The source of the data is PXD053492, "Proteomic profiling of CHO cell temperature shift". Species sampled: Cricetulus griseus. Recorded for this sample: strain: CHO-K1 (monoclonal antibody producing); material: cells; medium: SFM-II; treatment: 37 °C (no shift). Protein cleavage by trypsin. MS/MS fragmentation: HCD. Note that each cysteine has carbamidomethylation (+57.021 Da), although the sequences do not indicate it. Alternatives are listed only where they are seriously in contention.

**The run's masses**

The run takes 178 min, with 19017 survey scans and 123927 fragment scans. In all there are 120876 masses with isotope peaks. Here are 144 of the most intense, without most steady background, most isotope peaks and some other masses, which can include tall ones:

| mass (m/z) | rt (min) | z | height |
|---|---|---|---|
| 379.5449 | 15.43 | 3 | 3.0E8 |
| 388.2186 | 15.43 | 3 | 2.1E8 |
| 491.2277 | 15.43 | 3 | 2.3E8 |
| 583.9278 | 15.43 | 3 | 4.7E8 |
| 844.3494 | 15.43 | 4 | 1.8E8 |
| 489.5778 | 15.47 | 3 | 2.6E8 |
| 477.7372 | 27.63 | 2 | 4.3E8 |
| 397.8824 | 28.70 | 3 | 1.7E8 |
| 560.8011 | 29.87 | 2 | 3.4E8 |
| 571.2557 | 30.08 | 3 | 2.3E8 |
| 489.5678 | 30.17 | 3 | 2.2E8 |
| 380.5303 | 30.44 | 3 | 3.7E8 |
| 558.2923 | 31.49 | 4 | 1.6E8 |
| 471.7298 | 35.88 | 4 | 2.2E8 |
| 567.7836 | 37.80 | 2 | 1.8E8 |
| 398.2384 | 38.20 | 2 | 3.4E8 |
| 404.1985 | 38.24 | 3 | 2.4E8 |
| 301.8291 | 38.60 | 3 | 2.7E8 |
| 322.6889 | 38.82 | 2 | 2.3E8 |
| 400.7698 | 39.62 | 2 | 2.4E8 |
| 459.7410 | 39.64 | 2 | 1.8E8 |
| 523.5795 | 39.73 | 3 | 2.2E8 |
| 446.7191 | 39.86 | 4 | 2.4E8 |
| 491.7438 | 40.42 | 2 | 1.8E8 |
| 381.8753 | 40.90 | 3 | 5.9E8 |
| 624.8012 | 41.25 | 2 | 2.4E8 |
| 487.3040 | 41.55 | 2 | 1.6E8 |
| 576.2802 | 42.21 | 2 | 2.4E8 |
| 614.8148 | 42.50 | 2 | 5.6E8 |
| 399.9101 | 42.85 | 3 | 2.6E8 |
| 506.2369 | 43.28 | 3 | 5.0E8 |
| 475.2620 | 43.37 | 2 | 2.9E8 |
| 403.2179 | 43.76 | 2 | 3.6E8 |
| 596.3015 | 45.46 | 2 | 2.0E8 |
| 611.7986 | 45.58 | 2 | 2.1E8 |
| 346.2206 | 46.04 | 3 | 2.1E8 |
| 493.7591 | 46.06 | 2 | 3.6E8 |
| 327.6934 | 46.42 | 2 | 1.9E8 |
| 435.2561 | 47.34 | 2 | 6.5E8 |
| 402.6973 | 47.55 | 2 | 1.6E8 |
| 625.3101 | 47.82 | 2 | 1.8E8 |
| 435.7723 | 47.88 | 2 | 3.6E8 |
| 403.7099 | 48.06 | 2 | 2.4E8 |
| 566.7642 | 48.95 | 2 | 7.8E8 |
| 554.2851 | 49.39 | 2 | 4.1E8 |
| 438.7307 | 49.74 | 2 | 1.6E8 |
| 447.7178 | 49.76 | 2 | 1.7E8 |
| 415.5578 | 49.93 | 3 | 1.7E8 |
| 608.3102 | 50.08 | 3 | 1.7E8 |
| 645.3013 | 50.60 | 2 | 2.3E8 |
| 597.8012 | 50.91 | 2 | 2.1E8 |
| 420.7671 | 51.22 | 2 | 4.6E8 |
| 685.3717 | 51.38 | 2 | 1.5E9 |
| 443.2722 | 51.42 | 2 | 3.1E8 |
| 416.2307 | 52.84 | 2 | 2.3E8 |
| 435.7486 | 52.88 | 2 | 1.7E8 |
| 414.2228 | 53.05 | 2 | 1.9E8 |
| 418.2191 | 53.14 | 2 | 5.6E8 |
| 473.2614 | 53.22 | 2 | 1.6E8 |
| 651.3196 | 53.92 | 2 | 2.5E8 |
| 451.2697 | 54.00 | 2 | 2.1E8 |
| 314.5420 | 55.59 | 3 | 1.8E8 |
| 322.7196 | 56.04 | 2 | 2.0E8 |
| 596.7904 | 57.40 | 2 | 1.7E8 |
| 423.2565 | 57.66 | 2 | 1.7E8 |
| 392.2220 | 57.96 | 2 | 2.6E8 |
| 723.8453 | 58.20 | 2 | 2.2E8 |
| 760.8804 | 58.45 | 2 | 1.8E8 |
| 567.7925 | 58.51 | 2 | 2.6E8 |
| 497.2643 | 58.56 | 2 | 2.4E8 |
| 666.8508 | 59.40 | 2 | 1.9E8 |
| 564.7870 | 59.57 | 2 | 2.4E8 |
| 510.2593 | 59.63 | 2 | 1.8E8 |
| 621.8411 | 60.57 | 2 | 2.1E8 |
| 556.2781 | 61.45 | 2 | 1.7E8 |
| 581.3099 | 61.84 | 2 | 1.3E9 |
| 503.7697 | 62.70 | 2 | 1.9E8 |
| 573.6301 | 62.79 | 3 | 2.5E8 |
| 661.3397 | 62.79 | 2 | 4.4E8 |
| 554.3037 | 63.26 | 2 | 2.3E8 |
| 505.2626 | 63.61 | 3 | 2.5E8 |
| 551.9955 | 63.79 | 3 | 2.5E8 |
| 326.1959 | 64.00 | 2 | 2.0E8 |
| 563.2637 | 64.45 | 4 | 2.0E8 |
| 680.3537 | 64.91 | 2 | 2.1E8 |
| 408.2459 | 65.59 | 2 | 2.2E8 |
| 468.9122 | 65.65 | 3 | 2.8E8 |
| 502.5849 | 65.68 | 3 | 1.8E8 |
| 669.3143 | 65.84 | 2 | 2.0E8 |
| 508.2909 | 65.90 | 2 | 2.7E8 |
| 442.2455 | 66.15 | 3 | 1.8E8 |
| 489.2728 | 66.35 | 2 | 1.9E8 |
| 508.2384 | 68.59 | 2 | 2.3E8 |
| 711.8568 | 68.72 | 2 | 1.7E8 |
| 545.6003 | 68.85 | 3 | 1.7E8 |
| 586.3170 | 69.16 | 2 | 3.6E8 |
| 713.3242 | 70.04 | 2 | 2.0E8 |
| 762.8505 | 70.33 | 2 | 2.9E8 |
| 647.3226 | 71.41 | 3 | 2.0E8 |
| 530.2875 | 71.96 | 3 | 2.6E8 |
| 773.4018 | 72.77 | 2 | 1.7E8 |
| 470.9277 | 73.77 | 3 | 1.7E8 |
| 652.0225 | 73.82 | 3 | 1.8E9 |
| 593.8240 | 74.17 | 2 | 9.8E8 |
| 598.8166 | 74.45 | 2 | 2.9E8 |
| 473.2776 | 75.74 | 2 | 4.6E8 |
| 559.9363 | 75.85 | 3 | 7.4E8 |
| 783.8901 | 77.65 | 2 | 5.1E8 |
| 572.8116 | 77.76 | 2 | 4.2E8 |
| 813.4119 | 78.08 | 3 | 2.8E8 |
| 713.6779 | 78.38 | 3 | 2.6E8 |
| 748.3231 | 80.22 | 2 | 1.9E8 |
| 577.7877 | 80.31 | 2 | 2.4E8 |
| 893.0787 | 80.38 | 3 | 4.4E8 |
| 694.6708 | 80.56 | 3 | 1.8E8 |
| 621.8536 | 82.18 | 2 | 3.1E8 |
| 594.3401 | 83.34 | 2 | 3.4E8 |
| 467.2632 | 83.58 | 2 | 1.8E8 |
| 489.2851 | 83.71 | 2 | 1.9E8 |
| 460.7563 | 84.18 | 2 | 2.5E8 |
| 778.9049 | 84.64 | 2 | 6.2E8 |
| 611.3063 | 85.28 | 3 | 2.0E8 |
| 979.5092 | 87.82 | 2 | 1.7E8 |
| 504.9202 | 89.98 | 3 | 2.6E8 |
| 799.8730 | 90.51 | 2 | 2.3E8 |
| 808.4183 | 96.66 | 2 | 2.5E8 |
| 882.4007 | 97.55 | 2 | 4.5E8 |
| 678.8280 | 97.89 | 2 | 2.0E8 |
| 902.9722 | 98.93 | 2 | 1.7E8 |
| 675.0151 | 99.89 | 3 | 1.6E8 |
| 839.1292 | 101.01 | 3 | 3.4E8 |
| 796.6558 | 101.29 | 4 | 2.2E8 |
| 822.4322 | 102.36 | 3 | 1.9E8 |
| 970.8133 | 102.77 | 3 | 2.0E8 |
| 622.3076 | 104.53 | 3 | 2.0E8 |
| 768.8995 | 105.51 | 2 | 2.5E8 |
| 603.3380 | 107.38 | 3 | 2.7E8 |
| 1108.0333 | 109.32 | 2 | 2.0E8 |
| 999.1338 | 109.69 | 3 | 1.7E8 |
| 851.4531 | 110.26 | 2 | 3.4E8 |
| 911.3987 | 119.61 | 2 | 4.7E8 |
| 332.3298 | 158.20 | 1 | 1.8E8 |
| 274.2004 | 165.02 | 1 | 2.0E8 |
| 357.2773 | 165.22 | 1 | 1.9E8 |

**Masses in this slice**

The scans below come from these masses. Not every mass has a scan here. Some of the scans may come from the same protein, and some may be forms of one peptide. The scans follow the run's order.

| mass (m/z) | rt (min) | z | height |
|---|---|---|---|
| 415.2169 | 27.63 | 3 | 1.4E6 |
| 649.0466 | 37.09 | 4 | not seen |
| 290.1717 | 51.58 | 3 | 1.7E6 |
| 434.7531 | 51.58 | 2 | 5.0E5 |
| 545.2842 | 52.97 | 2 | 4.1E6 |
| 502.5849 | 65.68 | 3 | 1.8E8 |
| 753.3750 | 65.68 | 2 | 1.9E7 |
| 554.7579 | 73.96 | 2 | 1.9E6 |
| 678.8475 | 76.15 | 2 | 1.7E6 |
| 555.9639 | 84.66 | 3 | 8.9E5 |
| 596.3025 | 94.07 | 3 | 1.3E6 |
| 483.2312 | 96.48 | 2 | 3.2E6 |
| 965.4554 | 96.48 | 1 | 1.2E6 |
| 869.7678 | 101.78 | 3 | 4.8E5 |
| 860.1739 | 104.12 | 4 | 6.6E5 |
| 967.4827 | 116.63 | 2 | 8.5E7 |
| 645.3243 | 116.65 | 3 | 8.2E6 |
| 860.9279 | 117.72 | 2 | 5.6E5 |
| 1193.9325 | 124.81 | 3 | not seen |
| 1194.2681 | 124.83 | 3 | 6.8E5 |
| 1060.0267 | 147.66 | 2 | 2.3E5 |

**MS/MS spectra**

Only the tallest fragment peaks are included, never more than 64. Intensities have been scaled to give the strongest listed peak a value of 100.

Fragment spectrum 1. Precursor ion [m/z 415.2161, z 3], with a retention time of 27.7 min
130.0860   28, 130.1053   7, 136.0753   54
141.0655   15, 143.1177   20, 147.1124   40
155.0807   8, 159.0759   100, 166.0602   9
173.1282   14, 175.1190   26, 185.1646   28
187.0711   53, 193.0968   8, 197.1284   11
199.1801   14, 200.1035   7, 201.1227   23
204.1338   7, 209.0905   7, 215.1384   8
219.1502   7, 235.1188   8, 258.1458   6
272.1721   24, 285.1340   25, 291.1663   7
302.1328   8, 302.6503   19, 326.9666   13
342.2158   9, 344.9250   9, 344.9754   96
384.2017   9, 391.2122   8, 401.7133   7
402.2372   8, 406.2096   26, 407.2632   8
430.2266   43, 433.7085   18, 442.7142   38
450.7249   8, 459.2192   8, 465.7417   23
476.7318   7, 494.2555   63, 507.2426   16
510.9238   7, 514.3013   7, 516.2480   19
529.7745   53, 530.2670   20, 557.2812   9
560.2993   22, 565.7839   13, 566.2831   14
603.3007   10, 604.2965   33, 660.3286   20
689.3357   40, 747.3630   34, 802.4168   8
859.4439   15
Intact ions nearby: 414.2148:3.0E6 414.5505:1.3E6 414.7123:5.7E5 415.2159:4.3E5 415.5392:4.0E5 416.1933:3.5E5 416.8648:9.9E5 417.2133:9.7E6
What each peak is:
147.1124,y1
204.1338,y2
291.1663,y3
660.3286,y7
747.3630,y8
442.7142,y9(2+)
516.2480,y10(2+)
565.7839,y11(2+)
130.0860,y1-NH3
433.7085,y9-H2O(2+)
507.2426,y10-H2O(2+)
342.2158,b3-H2O
185.1646,a2
384.2017,internal VFH
566.2831,y11(2+) M+1
Call: IVFHSGPTNSGK (prob. 99%)
From: ATP-dependent RNA helicase SUPV3L1, mitochondrial (Supv3l1, G3H6T7)

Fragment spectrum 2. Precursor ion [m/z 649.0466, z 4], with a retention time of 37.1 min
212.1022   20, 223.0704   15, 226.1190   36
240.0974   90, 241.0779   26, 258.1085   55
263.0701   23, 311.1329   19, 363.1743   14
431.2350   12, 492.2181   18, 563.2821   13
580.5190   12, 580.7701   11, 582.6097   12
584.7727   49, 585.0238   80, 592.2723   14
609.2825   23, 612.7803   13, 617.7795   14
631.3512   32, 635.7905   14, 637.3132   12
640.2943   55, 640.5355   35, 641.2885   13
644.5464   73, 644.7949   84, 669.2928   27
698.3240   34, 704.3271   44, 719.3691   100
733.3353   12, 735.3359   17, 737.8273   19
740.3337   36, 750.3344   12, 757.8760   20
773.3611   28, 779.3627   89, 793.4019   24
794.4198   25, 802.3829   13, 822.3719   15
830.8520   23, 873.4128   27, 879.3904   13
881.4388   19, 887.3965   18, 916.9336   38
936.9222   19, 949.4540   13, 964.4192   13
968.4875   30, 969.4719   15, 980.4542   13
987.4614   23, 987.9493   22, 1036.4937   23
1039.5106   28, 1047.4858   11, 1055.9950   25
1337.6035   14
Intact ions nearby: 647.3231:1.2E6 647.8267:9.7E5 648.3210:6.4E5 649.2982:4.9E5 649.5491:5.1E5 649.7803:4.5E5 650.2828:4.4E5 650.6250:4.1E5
What each peak is:
609.2825,y5
740.3337,y6
964.4192,y8
1337.6035,y12
669.2928,y12(2+)
737.8273,y13(2+)
492.2181,y13(3+)
830.8520,y15(2+)
887.3965,y16(2+)
936.9222,y17(2+)
987.4614,y18(2+)
1055.9950,y19(2+)
704.3271,y19(3+)
779.3627,y21(3+)
584.7727,y21(4+)
258.1085,b2
592.2723,y5-NH3
1047.4858,y19-NH3(2+)
240.0974,b2-H2O
241.0779,b2-NH3
802.3829,b7-H2O
644.5464,prec-H2O(4+)
644.7949,prec-NH3(4+)
226.1190,internal QP
363.1743,internal PQH
585.0238,y21(4+) M+1
Call: EQPQHTVIADHSQSASHMETTMK (prob. 99%)
From: THO complex 5 (Thoc5, G3HP10)

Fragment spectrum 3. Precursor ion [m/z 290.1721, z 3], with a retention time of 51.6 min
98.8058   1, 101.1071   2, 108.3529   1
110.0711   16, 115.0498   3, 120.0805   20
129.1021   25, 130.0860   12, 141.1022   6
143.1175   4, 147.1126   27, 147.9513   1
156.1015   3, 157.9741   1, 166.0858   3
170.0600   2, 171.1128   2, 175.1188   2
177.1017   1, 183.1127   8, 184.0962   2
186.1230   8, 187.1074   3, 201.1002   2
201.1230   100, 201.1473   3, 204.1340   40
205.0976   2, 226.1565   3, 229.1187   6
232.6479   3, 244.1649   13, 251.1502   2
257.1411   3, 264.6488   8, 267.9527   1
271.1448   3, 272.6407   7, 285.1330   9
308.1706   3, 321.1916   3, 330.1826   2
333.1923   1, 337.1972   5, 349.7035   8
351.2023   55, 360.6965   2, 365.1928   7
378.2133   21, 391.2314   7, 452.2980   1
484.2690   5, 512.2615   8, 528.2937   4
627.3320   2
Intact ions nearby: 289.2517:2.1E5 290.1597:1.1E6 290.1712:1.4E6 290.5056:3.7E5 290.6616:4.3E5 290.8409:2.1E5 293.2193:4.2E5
What each peak is:
147.1126,y1
244.1649,y2
391.2314,y3
528.2937,y4
264.6488,y4(2+)
321.1916,y5(2+)
349.7035,y6(2+)
378.2133,y7(2+)
171.1128,b2
129.1021,y1-H2O
130.0860,y1-NH3
226.1565,y2-H2O
143.1175,a2
308.1706,internal GLH
365.1928,internal GGLH
101.1071,imm K
110.0711,imm H
120.0805,imm F
Call: LGGLHFPK (prob. 99%)
From: THO complex 5 (Thoc5, G3HP10)

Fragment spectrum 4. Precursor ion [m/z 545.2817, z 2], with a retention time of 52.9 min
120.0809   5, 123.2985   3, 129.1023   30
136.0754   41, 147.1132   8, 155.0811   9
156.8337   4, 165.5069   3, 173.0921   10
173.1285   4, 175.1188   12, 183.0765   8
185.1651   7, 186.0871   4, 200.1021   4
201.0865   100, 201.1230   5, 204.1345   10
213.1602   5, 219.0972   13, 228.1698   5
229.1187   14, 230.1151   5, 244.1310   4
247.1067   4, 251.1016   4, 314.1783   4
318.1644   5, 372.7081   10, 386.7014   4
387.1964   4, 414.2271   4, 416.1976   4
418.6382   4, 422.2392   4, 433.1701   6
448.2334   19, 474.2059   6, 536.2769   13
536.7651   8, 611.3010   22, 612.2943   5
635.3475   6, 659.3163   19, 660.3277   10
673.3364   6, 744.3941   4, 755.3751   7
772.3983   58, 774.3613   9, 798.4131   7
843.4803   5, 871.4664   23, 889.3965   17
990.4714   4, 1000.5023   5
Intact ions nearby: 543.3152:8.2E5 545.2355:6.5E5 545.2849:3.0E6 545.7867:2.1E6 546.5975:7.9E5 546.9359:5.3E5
What each peak is:
219.0972,y2
318.1644,y3
228.1698,b2
414.2271,b4
659.3163,b6
772.3983,b7
386.7014,b7(2+)
871.4664,b8
1000.5023,b9
201.0865,y2-H2O
755.3751,b7-NH3
536.2769,prec-H2O(2+)
536.7651,prec-NH3(2+)
185.1651,internal IV-CO
201.1230,internal VE-CO
213.1602,internal IV
229.1187,internal VE
416.1976,internal GMNI
Call: VKEGMNIVEA (prob. 99%)
From: Peptidyl-prolyl cis-trans isomerase A (PPIA, P14851)

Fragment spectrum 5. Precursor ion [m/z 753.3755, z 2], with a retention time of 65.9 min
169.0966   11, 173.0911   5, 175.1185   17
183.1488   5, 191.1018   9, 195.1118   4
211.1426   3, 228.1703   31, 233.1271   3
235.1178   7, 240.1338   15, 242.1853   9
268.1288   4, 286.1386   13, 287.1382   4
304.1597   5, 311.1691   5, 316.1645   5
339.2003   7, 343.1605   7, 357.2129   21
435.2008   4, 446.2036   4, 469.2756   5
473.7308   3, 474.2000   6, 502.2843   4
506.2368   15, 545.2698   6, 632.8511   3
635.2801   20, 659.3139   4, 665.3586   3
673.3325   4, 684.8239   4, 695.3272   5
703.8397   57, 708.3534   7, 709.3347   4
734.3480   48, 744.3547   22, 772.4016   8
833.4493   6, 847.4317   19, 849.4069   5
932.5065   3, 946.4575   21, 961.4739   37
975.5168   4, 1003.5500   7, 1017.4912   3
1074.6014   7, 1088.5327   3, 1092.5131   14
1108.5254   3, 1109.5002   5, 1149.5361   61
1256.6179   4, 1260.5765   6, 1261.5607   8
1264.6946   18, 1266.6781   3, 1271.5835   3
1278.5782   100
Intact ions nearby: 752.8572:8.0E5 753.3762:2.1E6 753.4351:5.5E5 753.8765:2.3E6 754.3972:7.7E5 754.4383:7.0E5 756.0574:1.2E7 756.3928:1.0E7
Against scan 4, the neutral mass is about 416.19 Da heavier. The peaks in common include that scan's b2, b6 and b7. Moved by the same mass: scan 4's y2 to 635.2801 (y5 here), y3 to 734.3480 (y6 here).
What each peak is:
175.1185,y1
304.1597,y2
435.2008,y3
506.2368,y4
635.2801,y5
734.3480,y6
847.4317,y7
961.4739,y8
1092.5131,y9
1149.5361,y10
1278.5782,y11
703.8397,y12(2+)
228.1703,b2
357.2129,b3
545.2698,b5
659.3139,b6
772.4016,b7
1260.5765,y11-H2O
1261.5607,y11-NH3
695.3272,y12-NH3(2+)
211.1426,b2-NH3
339.2003,b3-H2O
446.2036,internal KEGM
Call: VKEGMNIVEAMER (prob. 99%)
From: Peptidyl-prolyl cis-trans isomerase A (PPIA, P14851)

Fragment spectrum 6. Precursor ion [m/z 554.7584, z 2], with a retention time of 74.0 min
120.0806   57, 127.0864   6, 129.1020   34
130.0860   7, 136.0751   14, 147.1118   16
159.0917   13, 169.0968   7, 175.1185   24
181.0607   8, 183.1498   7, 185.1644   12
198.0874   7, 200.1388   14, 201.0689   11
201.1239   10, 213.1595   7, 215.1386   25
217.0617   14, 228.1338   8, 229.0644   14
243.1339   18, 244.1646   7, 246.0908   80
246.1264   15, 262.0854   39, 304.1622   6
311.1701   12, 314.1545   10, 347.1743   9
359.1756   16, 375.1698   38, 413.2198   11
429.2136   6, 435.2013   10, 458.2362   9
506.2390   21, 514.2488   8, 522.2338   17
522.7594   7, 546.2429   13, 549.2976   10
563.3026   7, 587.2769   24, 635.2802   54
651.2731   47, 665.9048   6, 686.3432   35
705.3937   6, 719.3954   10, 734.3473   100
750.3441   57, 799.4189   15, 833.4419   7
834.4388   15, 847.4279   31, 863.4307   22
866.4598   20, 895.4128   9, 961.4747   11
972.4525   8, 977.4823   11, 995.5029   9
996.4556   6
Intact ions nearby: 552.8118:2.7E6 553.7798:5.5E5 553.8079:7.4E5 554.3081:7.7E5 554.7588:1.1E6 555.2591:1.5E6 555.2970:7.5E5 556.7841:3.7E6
What each peak is:
175.1185,y1
304.1622,y2
522.2338,y4
651.2731,y5
750.3441,y6
863.4307,y7
977.4823,y8
246.0908,b2
359.1756,b3
458.2362,b4
587.2769,b5
686.3432,y6-CH4SO
229.0644,b2-NH3
522.7594,prec-CH4SO(2+)
546.2429,prec-NH3(2+)
Call: MNIVEAM[+15.9949]ER (prob. 60%); alternatively M[+15.9949]NIVEAMER (prob. 40%)
The site of the modification is ambiguous.
From: Peptidyl-prolyl cis-trans isomerase A (PPIA, P14851)

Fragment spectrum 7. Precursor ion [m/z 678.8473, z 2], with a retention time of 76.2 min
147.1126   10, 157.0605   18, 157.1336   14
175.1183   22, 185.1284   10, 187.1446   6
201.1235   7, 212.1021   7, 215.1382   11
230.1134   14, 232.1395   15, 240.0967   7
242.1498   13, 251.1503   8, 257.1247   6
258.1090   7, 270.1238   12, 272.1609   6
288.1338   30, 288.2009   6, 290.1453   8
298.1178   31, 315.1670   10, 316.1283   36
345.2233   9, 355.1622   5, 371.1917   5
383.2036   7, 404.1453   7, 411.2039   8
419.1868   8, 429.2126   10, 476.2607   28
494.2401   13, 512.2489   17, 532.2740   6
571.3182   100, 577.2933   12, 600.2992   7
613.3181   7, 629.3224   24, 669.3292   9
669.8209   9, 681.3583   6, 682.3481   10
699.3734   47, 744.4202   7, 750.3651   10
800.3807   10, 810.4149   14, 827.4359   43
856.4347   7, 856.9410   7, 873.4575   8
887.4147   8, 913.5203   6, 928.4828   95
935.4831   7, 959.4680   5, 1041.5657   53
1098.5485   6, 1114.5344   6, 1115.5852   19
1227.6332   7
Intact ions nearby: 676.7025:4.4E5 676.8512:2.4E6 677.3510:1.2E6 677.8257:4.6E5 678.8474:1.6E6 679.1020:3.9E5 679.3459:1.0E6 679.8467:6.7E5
What each peak is:
175.1183,y1
232.1395,y2
345.2233,y3
571.3182,y5
699.3734,y6
827.4359,y7
928.4828,y8
1041.5657,y9
1227.6332,y10
316.1283,b2
429.2126,b3
682.3481,y6-NH3
810.4149,y7-NH3
298.1178,b2-H2O
411.2039,b3-H2O
512.2489,b4-H2O
288.1338,a2
187.1446,internal LT-CO
212.1021,internal TQ-H2O
215.1382,internal LT
230.1134,internal TQ
257.1247,internal QQ
355.1622,internal QPE
Call: EWLTQQPELGR (prob. 99%)
From: ATP-dependent RNA helicase SUPV3L1, mitochondrial (Supv3l1, G3H6T7)
Apparently also in the isolation window: LQELEGQIADLK, charge 2, m/z 678.87; its peaks: y1 147.1126, b2 242.1498, b3 371.1917, b5 613.3181, y7 744.4202, y10 1115.5852

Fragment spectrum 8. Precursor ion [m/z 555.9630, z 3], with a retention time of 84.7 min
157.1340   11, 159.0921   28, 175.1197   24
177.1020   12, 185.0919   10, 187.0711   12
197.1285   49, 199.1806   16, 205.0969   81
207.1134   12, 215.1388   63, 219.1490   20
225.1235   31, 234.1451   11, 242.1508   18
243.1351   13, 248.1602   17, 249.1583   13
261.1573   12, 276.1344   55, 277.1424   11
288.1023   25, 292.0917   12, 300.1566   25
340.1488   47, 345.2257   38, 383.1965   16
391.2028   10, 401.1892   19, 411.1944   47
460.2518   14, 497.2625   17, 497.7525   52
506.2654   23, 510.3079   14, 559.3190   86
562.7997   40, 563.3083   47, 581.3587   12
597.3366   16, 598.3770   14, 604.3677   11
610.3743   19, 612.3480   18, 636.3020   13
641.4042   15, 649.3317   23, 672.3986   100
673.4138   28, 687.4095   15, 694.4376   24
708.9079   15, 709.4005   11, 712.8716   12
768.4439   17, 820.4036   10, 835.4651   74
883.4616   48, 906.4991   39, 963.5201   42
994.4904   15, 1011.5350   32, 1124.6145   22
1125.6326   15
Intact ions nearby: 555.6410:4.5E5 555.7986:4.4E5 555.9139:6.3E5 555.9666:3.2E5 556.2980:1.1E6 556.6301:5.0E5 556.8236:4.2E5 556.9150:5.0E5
What each peak is:
248.1602,y2
612.3480,y5
768.4439,y7
883.4616,y8
1011.5350,y9
506.2654,y9(2+)
1124.6145,y10
562.7997,y10(2+)
243.1351,b2
994.4904,y9-NH3
497.2625,y9-H2O(2+)
497.7525,y9-NH3(2+)
225.1235,b2-H2O
340.1488,b3-H2O
411.1944,b4-H2O
215.1388,a2
300.1566,internal LDA
Call: ELDAIIQDGVHNITK (prob. 99%)
From: ATP-dependent RNA helicase SUPV3L1, mitochondrial (Supv3l1, G3H6T7)

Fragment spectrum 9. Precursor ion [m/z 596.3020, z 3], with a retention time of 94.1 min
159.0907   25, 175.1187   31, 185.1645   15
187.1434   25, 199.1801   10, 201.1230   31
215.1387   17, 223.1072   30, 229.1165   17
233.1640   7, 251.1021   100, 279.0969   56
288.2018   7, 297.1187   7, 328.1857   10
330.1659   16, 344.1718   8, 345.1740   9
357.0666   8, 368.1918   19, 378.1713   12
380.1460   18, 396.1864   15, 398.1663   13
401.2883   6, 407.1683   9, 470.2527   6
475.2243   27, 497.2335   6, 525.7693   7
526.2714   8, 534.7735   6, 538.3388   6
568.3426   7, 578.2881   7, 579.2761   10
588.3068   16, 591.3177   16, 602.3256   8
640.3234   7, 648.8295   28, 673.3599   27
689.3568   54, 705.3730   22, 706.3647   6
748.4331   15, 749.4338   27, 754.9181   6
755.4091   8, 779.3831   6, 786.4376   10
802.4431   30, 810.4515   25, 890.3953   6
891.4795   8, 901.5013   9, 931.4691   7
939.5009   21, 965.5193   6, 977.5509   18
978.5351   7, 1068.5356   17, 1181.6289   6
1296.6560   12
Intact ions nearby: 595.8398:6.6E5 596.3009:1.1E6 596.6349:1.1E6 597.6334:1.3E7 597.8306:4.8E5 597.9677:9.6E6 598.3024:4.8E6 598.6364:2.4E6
What each peak is:
175.1187,y1
288.2018,y2
401.2883,y3
538.3388,y4
810.4515,y7
939.5009,y8
470.2527,y8(2+)
1068.5356,y9
534.7735,y9(2+)
1181.6289,y10
591.3177,y10(2+)
1296.6560,y11
648.8295,y11(2+)
705.3730,y12(2+)
754.9181,y13(2+)
279.0969,b2
378.1713,b3
525.7693,y9-H2O(2+)
640.3234,y11-NH3(2+)
251.1021,a2
328.1857,internal VID
526.2714,y9-H2O(2+) M+1
Call: DYVIDLEEGSQHLIR (prob. 99%)
From: DNA replication complex GINS protein SLD5 (I79_010104, G3HHI5)

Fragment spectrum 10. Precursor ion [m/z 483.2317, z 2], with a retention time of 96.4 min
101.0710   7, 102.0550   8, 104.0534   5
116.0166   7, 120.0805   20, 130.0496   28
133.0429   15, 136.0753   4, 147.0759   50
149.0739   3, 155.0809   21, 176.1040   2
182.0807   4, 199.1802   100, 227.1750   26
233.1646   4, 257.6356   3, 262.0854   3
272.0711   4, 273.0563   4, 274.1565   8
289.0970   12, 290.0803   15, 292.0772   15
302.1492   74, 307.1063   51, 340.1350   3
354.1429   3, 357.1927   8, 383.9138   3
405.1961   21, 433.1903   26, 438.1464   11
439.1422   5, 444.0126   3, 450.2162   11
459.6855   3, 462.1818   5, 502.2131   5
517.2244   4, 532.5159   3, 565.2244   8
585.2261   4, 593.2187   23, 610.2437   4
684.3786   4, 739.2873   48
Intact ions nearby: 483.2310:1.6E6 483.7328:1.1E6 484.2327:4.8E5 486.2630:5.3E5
What each peak is:
147.0759,y1
307.1063,y2
438.1464,y3
739.2873,y6
227.1750,b2
130.0496,y1-NH3
289.0970,y2-H2O
290.0803,y2-NH3
199.1802,a2
155.0809,internal PG
292.0772,internal MC
302.1492,internal PGF
433.1903,internal PGFM
439.1422,internal FMC
593.2187,internal PGFMC
101.0710,imm Q
104.0534,imm M
120.0805,imm F
133.0429,imm C(cam)
Call: IIPGFMCQ (prob. 98%)
From: Peptidyl-prolyl cis-trans isomerase A (PPIA, P14851)

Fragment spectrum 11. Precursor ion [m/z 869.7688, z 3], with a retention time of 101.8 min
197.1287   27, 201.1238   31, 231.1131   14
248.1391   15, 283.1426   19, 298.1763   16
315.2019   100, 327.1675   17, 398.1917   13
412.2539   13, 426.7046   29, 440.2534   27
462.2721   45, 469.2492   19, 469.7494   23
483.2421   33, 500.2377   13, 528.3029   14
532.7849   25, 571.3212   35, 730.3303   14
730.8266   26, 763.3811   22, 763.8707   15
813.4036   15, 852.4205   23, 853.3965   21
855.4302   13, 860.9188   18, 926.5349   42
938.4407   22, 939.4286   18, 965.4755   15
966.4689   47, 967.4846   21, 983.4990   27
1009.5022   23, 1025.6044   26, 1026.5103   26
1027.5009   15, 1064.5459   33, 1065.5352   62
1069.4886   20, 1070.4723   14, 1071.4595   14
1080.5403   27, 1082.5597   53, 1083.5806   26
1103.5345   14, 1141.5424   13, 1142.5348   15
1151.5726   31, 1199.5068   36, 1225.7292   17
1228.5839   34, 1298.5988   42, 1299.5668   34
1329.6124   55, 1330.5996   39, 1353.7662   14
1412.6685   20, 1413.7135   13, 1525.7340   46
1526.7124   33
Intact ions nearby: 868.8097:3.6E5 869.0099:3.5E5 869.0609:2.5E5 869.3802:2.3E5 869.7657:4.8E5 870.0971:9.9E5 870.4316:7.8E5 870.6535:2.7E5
What each peak is:
315.2019,y3
462.2721,y4
1026.5103,y8
1141.5424,y9
1228.5839,y10
1329.6124,y11
1525.7340,y13
763.3811,y13(2+)
966.4689,y17(2+)
813.4036,b7
983.4990,b9
1082.5597,b10
201.1238,y2-NH3
298.1763,y3-NH3
860.9188,y15-NH3(2+)
398.1917,b7-H2O(2+)
853.3965,b8-NH3
426.7046,b8-H2O(2+)
965.4755,b9-H2O
483.2421,b9-H2O(2+)
1064.5459,b10-H2O
1065.5352,b10-NH3
532.7849,b10-H2O(2+)
248.1391,a2
197.1287,internal VP
500.2377,internal PVTSD
Call: QFASLEHGIVPVTSDCQYLFPAK (prob. 90%)
From: THO complex 5 (Thoc5, G3HP10)

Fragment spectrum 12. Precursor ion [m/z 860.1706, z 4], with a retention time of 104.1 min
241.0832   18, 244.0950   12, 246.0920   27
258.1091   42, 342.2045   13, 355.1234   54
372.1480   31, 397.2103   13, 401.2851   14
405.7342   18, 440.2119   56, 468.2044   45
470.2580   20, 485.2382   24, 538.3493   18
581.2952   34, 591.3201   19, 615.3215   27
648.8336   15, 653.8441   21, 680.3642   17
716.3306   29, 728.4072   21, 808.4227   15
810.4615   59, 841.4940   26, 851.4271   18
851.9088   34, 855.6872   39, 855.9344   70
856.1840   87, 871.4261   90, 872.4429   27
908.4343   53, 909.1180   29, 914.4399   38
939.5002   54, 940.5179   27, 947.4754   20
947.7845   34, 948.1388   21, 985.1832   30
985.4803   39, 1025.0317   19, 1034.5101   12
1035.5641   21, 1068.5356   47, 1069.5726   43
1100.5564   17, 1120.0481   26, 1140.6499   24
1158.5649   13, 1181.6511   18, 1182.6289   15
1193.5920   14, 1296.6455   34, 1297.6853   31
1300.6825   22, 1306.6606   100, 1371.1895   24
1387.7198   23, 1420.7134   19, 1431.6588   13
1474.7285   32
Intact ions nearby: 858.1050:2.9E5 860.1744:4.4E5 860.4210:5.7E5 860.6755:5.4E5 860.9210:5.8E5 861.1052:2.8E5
Against scan 9, this peptide measures about 1650.77 Da heavier. Recurring here: scan 9's y4, y7, y8, y8(2+), y9, y10(2+), y11 and y11(2+).
What each peak is:
401.2851,y3
538.3493,y4
810.4615,y7
405.7342,y7(2+)
939.5002,y8
470.2580,y8(2+)
1068.5356,y9
591.3201,y10(2+)
1296.6455,y11
648.8336,y11(2+)
1100.5564,y18(2+)
1193.5920,y20(2+)
871.4261,y22(3+)
914.4399,y23(3+)
1420.7134,y24(2+)
947.4754,y24(3+)
258.1091,b2
372.1480,b3
485.2382,b4
241.0832,b2-NH3
355.1234,b3-NH3
468.2044,b4-NH3
581.2952,b5-NH3
680.3642,b6-NH3
808.4227,b7-H2O
1034.5101,b9-H2O
1120.0481,b19-H2O(2+)
855.6872,prec-H2O(4+)
855.9344,prec-NH3(4+)
244.0950,internal EN
342.2045,internal LVE
856.1840,prec-NH3(4+) M+1
Call: QENILVEPEADEQRDYVIDLEEGSQHLIR (prob. 99%)
From: DNA replication complex GINS protein SLD5 (I79_010104, G3HHI5)

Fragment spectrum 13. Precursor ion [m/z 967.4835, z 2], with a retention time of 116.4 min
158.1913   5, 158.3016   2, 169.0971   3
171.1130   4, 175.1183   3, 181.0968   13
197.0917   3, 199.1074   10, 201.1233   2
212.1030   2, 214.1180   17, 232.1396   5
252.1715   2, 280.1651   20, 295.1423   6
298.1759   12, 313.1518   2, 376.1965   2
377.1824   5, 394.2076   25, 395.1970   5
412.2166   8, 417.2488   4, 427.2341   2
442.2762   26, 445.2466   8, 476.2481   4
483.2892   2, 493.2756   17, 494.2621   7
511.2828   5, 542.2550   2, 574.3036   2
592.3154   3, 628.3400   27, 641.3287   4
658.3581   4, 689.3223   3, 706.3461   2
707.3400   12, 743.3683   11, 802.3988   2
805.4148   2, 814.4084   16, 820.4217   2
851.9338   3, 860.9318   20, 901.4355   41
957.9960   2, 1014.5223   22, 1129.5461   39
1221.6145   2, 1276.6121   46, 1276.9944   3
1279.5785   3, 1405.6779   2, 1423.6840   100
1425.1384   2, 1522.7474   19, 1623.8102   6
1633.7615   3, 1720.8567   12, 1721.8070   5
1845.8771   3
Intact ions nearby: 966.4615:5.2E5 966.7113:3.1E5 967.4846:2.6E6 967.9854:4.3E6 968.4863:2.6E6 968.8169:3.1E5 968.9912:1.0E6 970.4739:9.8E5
What each peak is:
175.1183,y1
232.1396,y2
442.2762,y4
628.3400,y6
743.3683,y7
814.4084,y8
901.4355,y9
1014.5223,y10
1129.5461,y11
1276.6121,y12
1423.6840,y13
1522.7474,y14
1623.8102,y15
1720.8567,y16
860.9318,y16(2+)
214.1180,b2
412.2166,b4
511.2828,b5
658.3581,b6
805.4148,b7
1405.6779,y13-H2O
851.9338,y16-H2O(2+)
197.0917,b2-NH3
394.2076,b4-H2O
395.1970,b4-NH3
493.2756,b5-H2O
494.2621,b5-NH3
641.3287,b6-NH3
483.2892,a5
171.1130,internal LG
181.0968,internal PT-H2O
199.1074,internal PT
201.1233,internal TV
212.1030,internal NP
280.1651,internal PTV-H2O
295.1423,internal FF
298.1759,internal PTV
313.1518,internal NPT
445.2466,internal PTVF
592.3154,internal PTVFF
707.3400,internal PTVFFD
Call: VNPTVFFDISADGEPLGR (prob. 99%)
From: Peptidyl-prolyl cis-trans isomerase A (PPIA, P14851)

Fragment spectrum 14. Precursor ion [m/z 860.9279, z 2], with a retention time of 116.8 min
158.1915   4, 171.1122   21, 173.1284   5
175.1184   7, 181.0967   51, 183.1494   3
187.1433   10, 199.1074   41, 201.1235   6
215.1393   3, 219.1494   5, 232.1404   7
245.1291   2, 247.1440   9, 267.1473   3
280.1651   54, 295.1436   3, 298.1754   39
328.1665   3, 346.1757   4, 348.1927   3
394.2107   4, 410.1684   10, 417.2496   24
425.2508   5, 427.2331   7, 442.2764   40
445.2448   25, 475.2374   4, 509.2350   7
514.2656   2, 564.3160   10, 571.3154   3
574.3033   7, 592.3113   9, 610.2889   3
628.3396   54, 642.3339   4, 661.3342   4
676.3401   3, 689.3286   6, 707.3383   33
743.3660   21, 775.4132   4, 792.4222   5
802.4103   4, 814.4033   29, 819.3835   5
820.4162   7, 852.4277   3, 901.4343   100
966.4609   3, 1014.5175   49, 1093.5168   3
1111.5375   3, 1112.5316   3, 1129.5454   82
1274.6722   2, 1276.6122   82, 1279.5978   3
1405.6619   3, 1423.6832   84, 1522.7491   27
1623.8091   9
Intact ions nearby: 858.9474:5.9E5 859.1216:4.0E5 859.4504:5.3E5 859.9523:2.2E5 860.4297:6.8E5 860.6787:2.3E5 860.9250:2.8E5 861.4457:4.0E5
Relative to scan 13, the neutral mass is about 213.11 Da lighter. The peaks in common include that scan's y8, y9, y10, y11, y12, y13, y14 and y15. Moved by the same mass: that scan's b4 to 199.1074 (b2 here), b5 to 298.1754 (b3 here), b6 to 445.2448 (b4 here), b7 to 592.3113 (b5 here).
What each peak is:
175.1184,y1
232.1404,y2
442.2764,y4
571.3154,y5
628.3396,y6
743.3660,y7
814.4033,y8
901.4343,y9
1014.5175,y10
1129.5454,y11
1276.6122,y12
1423.6832,y13
1522.7491,y14
1623.8091,y15
199.1074,b2
298.1754,b3
445.2448,b4
592.3113,b5
707.3383,b6
820.4162,b7
1093.5168,b10
425.2508,y4-NH3
1111.5375,y11-H2O
1405.6619,y13-H2O
181.0967,b2-H2O
280.1651,b3-H2O
427.2331,b4-H2O
574.3033,b5-H2O
689.3286,b6-H2O
802.4103,b7-H2O
171.1122,a2
417.2496,a4
564.3160,a5
792.4222,a7
173.1284,internal TV-CO
201.1235,internal TV
219.1494,internal VF-CO
247.1440,internal VF
267.1473,internal FF-CO
295.1436,internal FF
348.1927,internal TVF
394.2107,internal VFF
410.1684,internal FFD
509.2350,internal VFFD
1112.5316,y11-H2O M+1
Call: PTVFFDISADGEPLGR (prob. 99%)
From: Peptidyl-prolyl cis-trans isomerase A (PPIA, P14851)

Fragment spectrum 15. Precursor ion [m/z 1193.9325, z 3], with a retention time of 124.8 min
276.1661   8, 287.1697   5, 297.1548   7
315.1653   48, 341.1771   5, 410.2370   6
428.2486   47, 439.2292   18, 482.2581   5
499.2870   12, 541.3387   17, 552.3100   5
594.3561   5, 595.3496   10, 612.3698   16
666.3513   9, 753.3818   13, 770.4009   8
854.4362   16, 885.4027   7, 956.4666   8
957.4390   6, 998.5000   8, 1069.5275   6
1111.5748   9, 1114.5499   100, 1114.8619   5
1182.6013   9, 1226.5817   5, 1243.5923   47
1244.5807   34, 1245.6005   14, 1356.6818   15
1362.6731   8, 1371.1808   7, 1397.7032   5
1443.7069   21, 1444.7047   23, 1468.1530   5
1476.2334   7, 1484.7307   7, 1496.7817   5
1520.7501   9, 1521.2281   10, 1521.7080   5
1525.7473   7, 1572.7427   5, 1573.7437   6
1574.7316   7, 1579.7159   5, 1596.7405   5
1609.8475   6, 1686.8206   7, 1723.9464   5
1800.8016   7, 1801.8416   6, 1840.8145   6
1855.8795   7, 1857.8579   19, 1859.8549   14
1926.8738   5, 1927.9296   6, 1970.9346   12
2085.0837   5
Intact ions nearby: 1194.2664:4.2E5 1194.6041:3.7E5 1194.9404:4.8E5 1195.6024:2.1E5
What each peak is:
276.1661,y2
439.2292,y3
552.3100,y4
666.3513,y5
753.3818,y6
854.4362,y7
1114.5499,y9
1243.5923,y10
1356.6818,y11
1443.7069,y12
1572.7427,y13
1686.8206,y14
1857.8579,y16
1970.9346,y17
1484.7307,y27(2+)
315.1653,b3
428.2486,b4
541.3387,b5
612.3698,b6
1496.7817,b15
1609.8475,b16
1226.5817,y10-NH3
1840.8145,y16-NH3
297.1548,b3-H2O
410.2370,b4-H2O
594.3561,b6-H2O
595.3496,b6-NH3
287.1697,a3
1444.7047,y12 M+1
1573.7437,y13 M+1
Call: NSLLIAPMPTASTAQILGNNESIEPYTSNIYTR (prob. 99%)
From: Ribonucleoside-diphosphate reductase (Rrm1, G3I3B7)

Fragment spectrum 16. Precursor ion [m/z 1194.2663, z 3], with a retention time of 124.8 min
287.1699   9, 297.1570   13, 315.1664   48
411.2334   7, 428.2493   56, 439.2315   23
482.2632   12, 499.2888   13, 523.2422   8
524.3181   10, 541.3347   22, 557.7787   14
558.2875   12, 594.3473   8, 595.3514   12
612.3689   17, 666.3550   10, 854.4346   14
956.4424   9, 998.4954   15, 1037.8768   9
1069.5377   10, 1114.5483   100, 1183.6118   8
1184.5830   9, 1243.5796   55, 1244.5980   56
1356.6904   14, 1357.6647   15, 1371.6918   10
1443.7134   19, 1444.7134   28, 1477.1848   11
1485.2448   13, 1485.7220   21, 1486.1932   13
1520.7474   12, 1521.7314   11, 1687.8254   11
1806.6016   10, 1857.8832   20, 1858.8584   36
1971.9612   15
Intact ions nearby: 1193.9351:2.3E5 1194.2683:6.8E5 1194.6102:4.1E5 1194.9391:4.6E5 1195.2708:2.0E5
What each peak is:
439.2315,y3
666.3550,y5
854.4346,y7
1114.5483,y9
557.7787,y9(2+)
1243.5796,y10
1356.6904,y11
1443.7134,y12
1858.8584,y16
1971.9612,y17
1520.7474,y28(2+)
315.1664,b3
428.2493,b4
541.3347,b5
612.3689,b6
1184.5830,y21-NH3(2+)
297.1570,b3-H2O
524.3181,b5-NH3
595.3514,b6-NH3
287.1699,a3
1444.7134,y12 M+1
Call: NSLLIAPMPTASTAQILGN[+0.9840]NESIEPYTSNIYTR (prob. 45%); alternatively NSLLIAPMPTASTAQILGNN[+0.9840]ESIEPYTSNIYTR (prob. 35%)
The site of the modification is ambiguous.
From: Ribonucleoside-diphosphate reductase (Rrm1, G3I3B7), if the peptide is right

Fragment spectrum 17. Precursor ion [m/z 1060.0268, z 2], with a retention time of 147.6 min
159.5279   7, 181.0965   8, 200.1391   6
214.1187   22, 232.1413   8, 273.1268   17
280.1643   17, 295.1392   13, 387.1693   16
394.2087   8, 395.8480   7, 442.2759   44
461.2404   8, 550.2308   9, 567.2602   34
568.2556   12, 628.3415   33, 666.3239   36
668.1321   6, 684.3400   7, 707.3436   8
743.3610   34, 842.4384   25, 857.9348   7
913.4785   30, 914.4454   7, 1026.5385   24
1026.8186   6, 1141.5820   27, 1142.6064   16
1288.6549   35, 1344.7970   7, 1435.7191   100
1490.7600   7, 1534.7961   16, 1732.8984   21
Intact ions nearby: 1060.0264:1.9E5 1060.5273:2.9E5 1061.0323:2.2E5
What each peak is:
232.1413,y2
442.2759,y4
913.4785,y9
1141.5820,y11
1288.6549,y12
1435.7191,y13
1534.7961,y14
1732.8984,y16
273.1268,b2
387.1693,b3
684.3400,b6
857.9348,y16-H2O(2+)
567.2602,b5-H2O
666.3239,b6-H2O
214.1187,internal VN
394.2087,internal VFF
Call: [+42.0106]-MVNPTVFFDITANGQPLGR (prob. 98%)
From: a variant or close relative of Peptidyl-prolyl cis-trans isomerase A (PPIA, P14851)

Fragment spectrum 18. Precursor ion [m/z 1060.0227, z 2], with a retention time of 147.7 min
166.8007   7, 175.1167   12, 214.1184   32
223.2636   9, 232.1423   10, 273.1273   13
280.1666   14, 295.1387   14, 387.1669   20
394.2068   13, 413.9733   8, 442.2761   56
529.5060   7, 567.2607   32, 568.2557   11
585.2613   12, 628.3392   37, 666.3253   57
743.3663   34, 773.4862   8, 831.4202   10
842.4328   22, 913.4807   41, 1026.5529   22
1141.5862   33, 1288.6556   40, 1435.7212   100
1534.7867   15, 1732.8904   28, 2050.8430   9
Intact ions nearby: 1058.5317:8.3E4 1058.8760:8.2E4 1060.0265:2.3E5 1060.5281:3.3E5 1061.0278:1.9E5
Same precursor as scan 17 and at about the same time. Recurring here: scan 17's y2, y4, y9, y11, y12, y13, y14 and y16.
What each peak is:
175.1167,y1
232.1423,y2
442.2761,y4
913.4807,y9
1026.5529,y10
1141.5862,y11
1288.6556,y12
1435.7212,y13
1534.7867,y14
1732.8904,y16
273.1273,b2
387.1669,b3
585.2613,b5
567.2607,b5-H2O
666.3253,b6-H2O
214.1184,internal VN
394.2068,internal VFF
Call: [+42.0106]-MVNPTVFFDITANGQPLGR (prob. 90%)
From: a variant or close relative of Peptidyl-prolyl cis-trans isomerase A (PPIA, P14851)

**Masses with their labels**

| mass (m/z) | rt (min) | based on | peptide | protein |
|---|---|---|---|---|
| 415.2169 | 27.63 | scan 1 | IVFHSGPTNSGK | Supv3l1 |
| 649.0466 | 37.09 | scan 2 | EQPQHTVIADHSQSASHMETTMK | Thoc5 |
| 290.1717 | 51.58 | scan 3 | LGGLHFPK | Thoc5 |
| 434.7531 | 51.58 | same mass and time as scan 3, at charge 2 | LGGLHFPK | Thoc5 |
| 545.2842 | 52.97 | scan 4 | VKEGMNIVEA | PPIA |
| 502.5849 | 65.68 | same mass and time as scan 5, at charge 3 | VKEGMNIVEAMER | PPIA |
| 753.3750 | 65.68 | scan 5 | VKEGMNIVEAMER | PPIA |
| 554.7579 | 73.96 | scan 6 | MNIVEAM[+15.9949]ER (site uncertain) | PPIA |
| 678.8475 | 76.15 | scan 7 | EWLTQQPELGR | Supv3l1 |
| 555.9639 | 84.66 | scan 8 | ELDAIIQDGVHNITK | Supv3l1 |
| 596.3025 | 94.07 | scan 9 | DYVIDLEEGSQHLIR | DNA replication complex GINS protein SLD5 (G3HHI5) |
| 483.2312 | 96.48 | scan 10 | IIPGFMCQ | PPIA |
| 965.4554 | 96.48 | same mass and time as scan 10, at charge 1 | IIPGFMCQ | PPIA |
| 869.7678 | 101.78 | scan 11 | QFASLEHGIVPVTSDCQYLFPAK | Thoc5 |
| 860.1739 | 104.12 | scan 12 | QENILVEPEADEQRDYVIDLEEGSQHLIR | DNA replication complex GINS protein SLD5 (G3HHI5) |
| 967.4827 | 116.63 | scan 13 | VNPTVFFDISADGEPLGR | PPIA |
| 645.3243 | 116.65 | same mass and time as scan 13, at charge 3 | VNPTVFFDISADGEPLGR | PPIA |
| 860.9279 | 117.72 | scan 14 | PTVFFDISADGEPLGR | PPIA |
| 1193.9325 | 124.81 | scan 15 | NSLLIAPMPTASTAQILGNNESIEPYTSNIYTR | Rrm1 |
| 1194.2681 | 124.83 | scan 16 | NSLLIAPMPTASTAQILGN[+0.9840]NESIEPYTSNIYTR (only a guess) | Rrm1, if the peptide is right |
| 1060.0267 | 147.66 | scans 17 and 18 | [+42.0106]-MVNPTVFFDITANGQPLGR | a variant or close relative of PPIA |

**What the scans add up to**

- Scans 1, 7 and 8: 3 peptides of ATP-dependent RNA helicase SUPV3L1, mitochondrial (Supv3l1, G3H6T7). These scans cover residues 202-213, 661-675 and 754-764 of its 779 residues.
- Scans 2, 3 and 11: 3 peptides of THO complex 5 (Thoc5, G3HP10). These scans cover residues 447-477 and 492-514 of its 683 residues.
- Scans 4, 5, 6, 10, 13, 14, 17 and 18: 7 peptides of Peptidyl-prolyl cis-trans isomerase A (PPIA, P14851) or of its close relatives.
- Scans 9 and 12: 2 peptides of DNA replication complex GINS protein SLD5 (I79_010104, G3HHI5). These scans cover residues 331-359 of its 375 residues.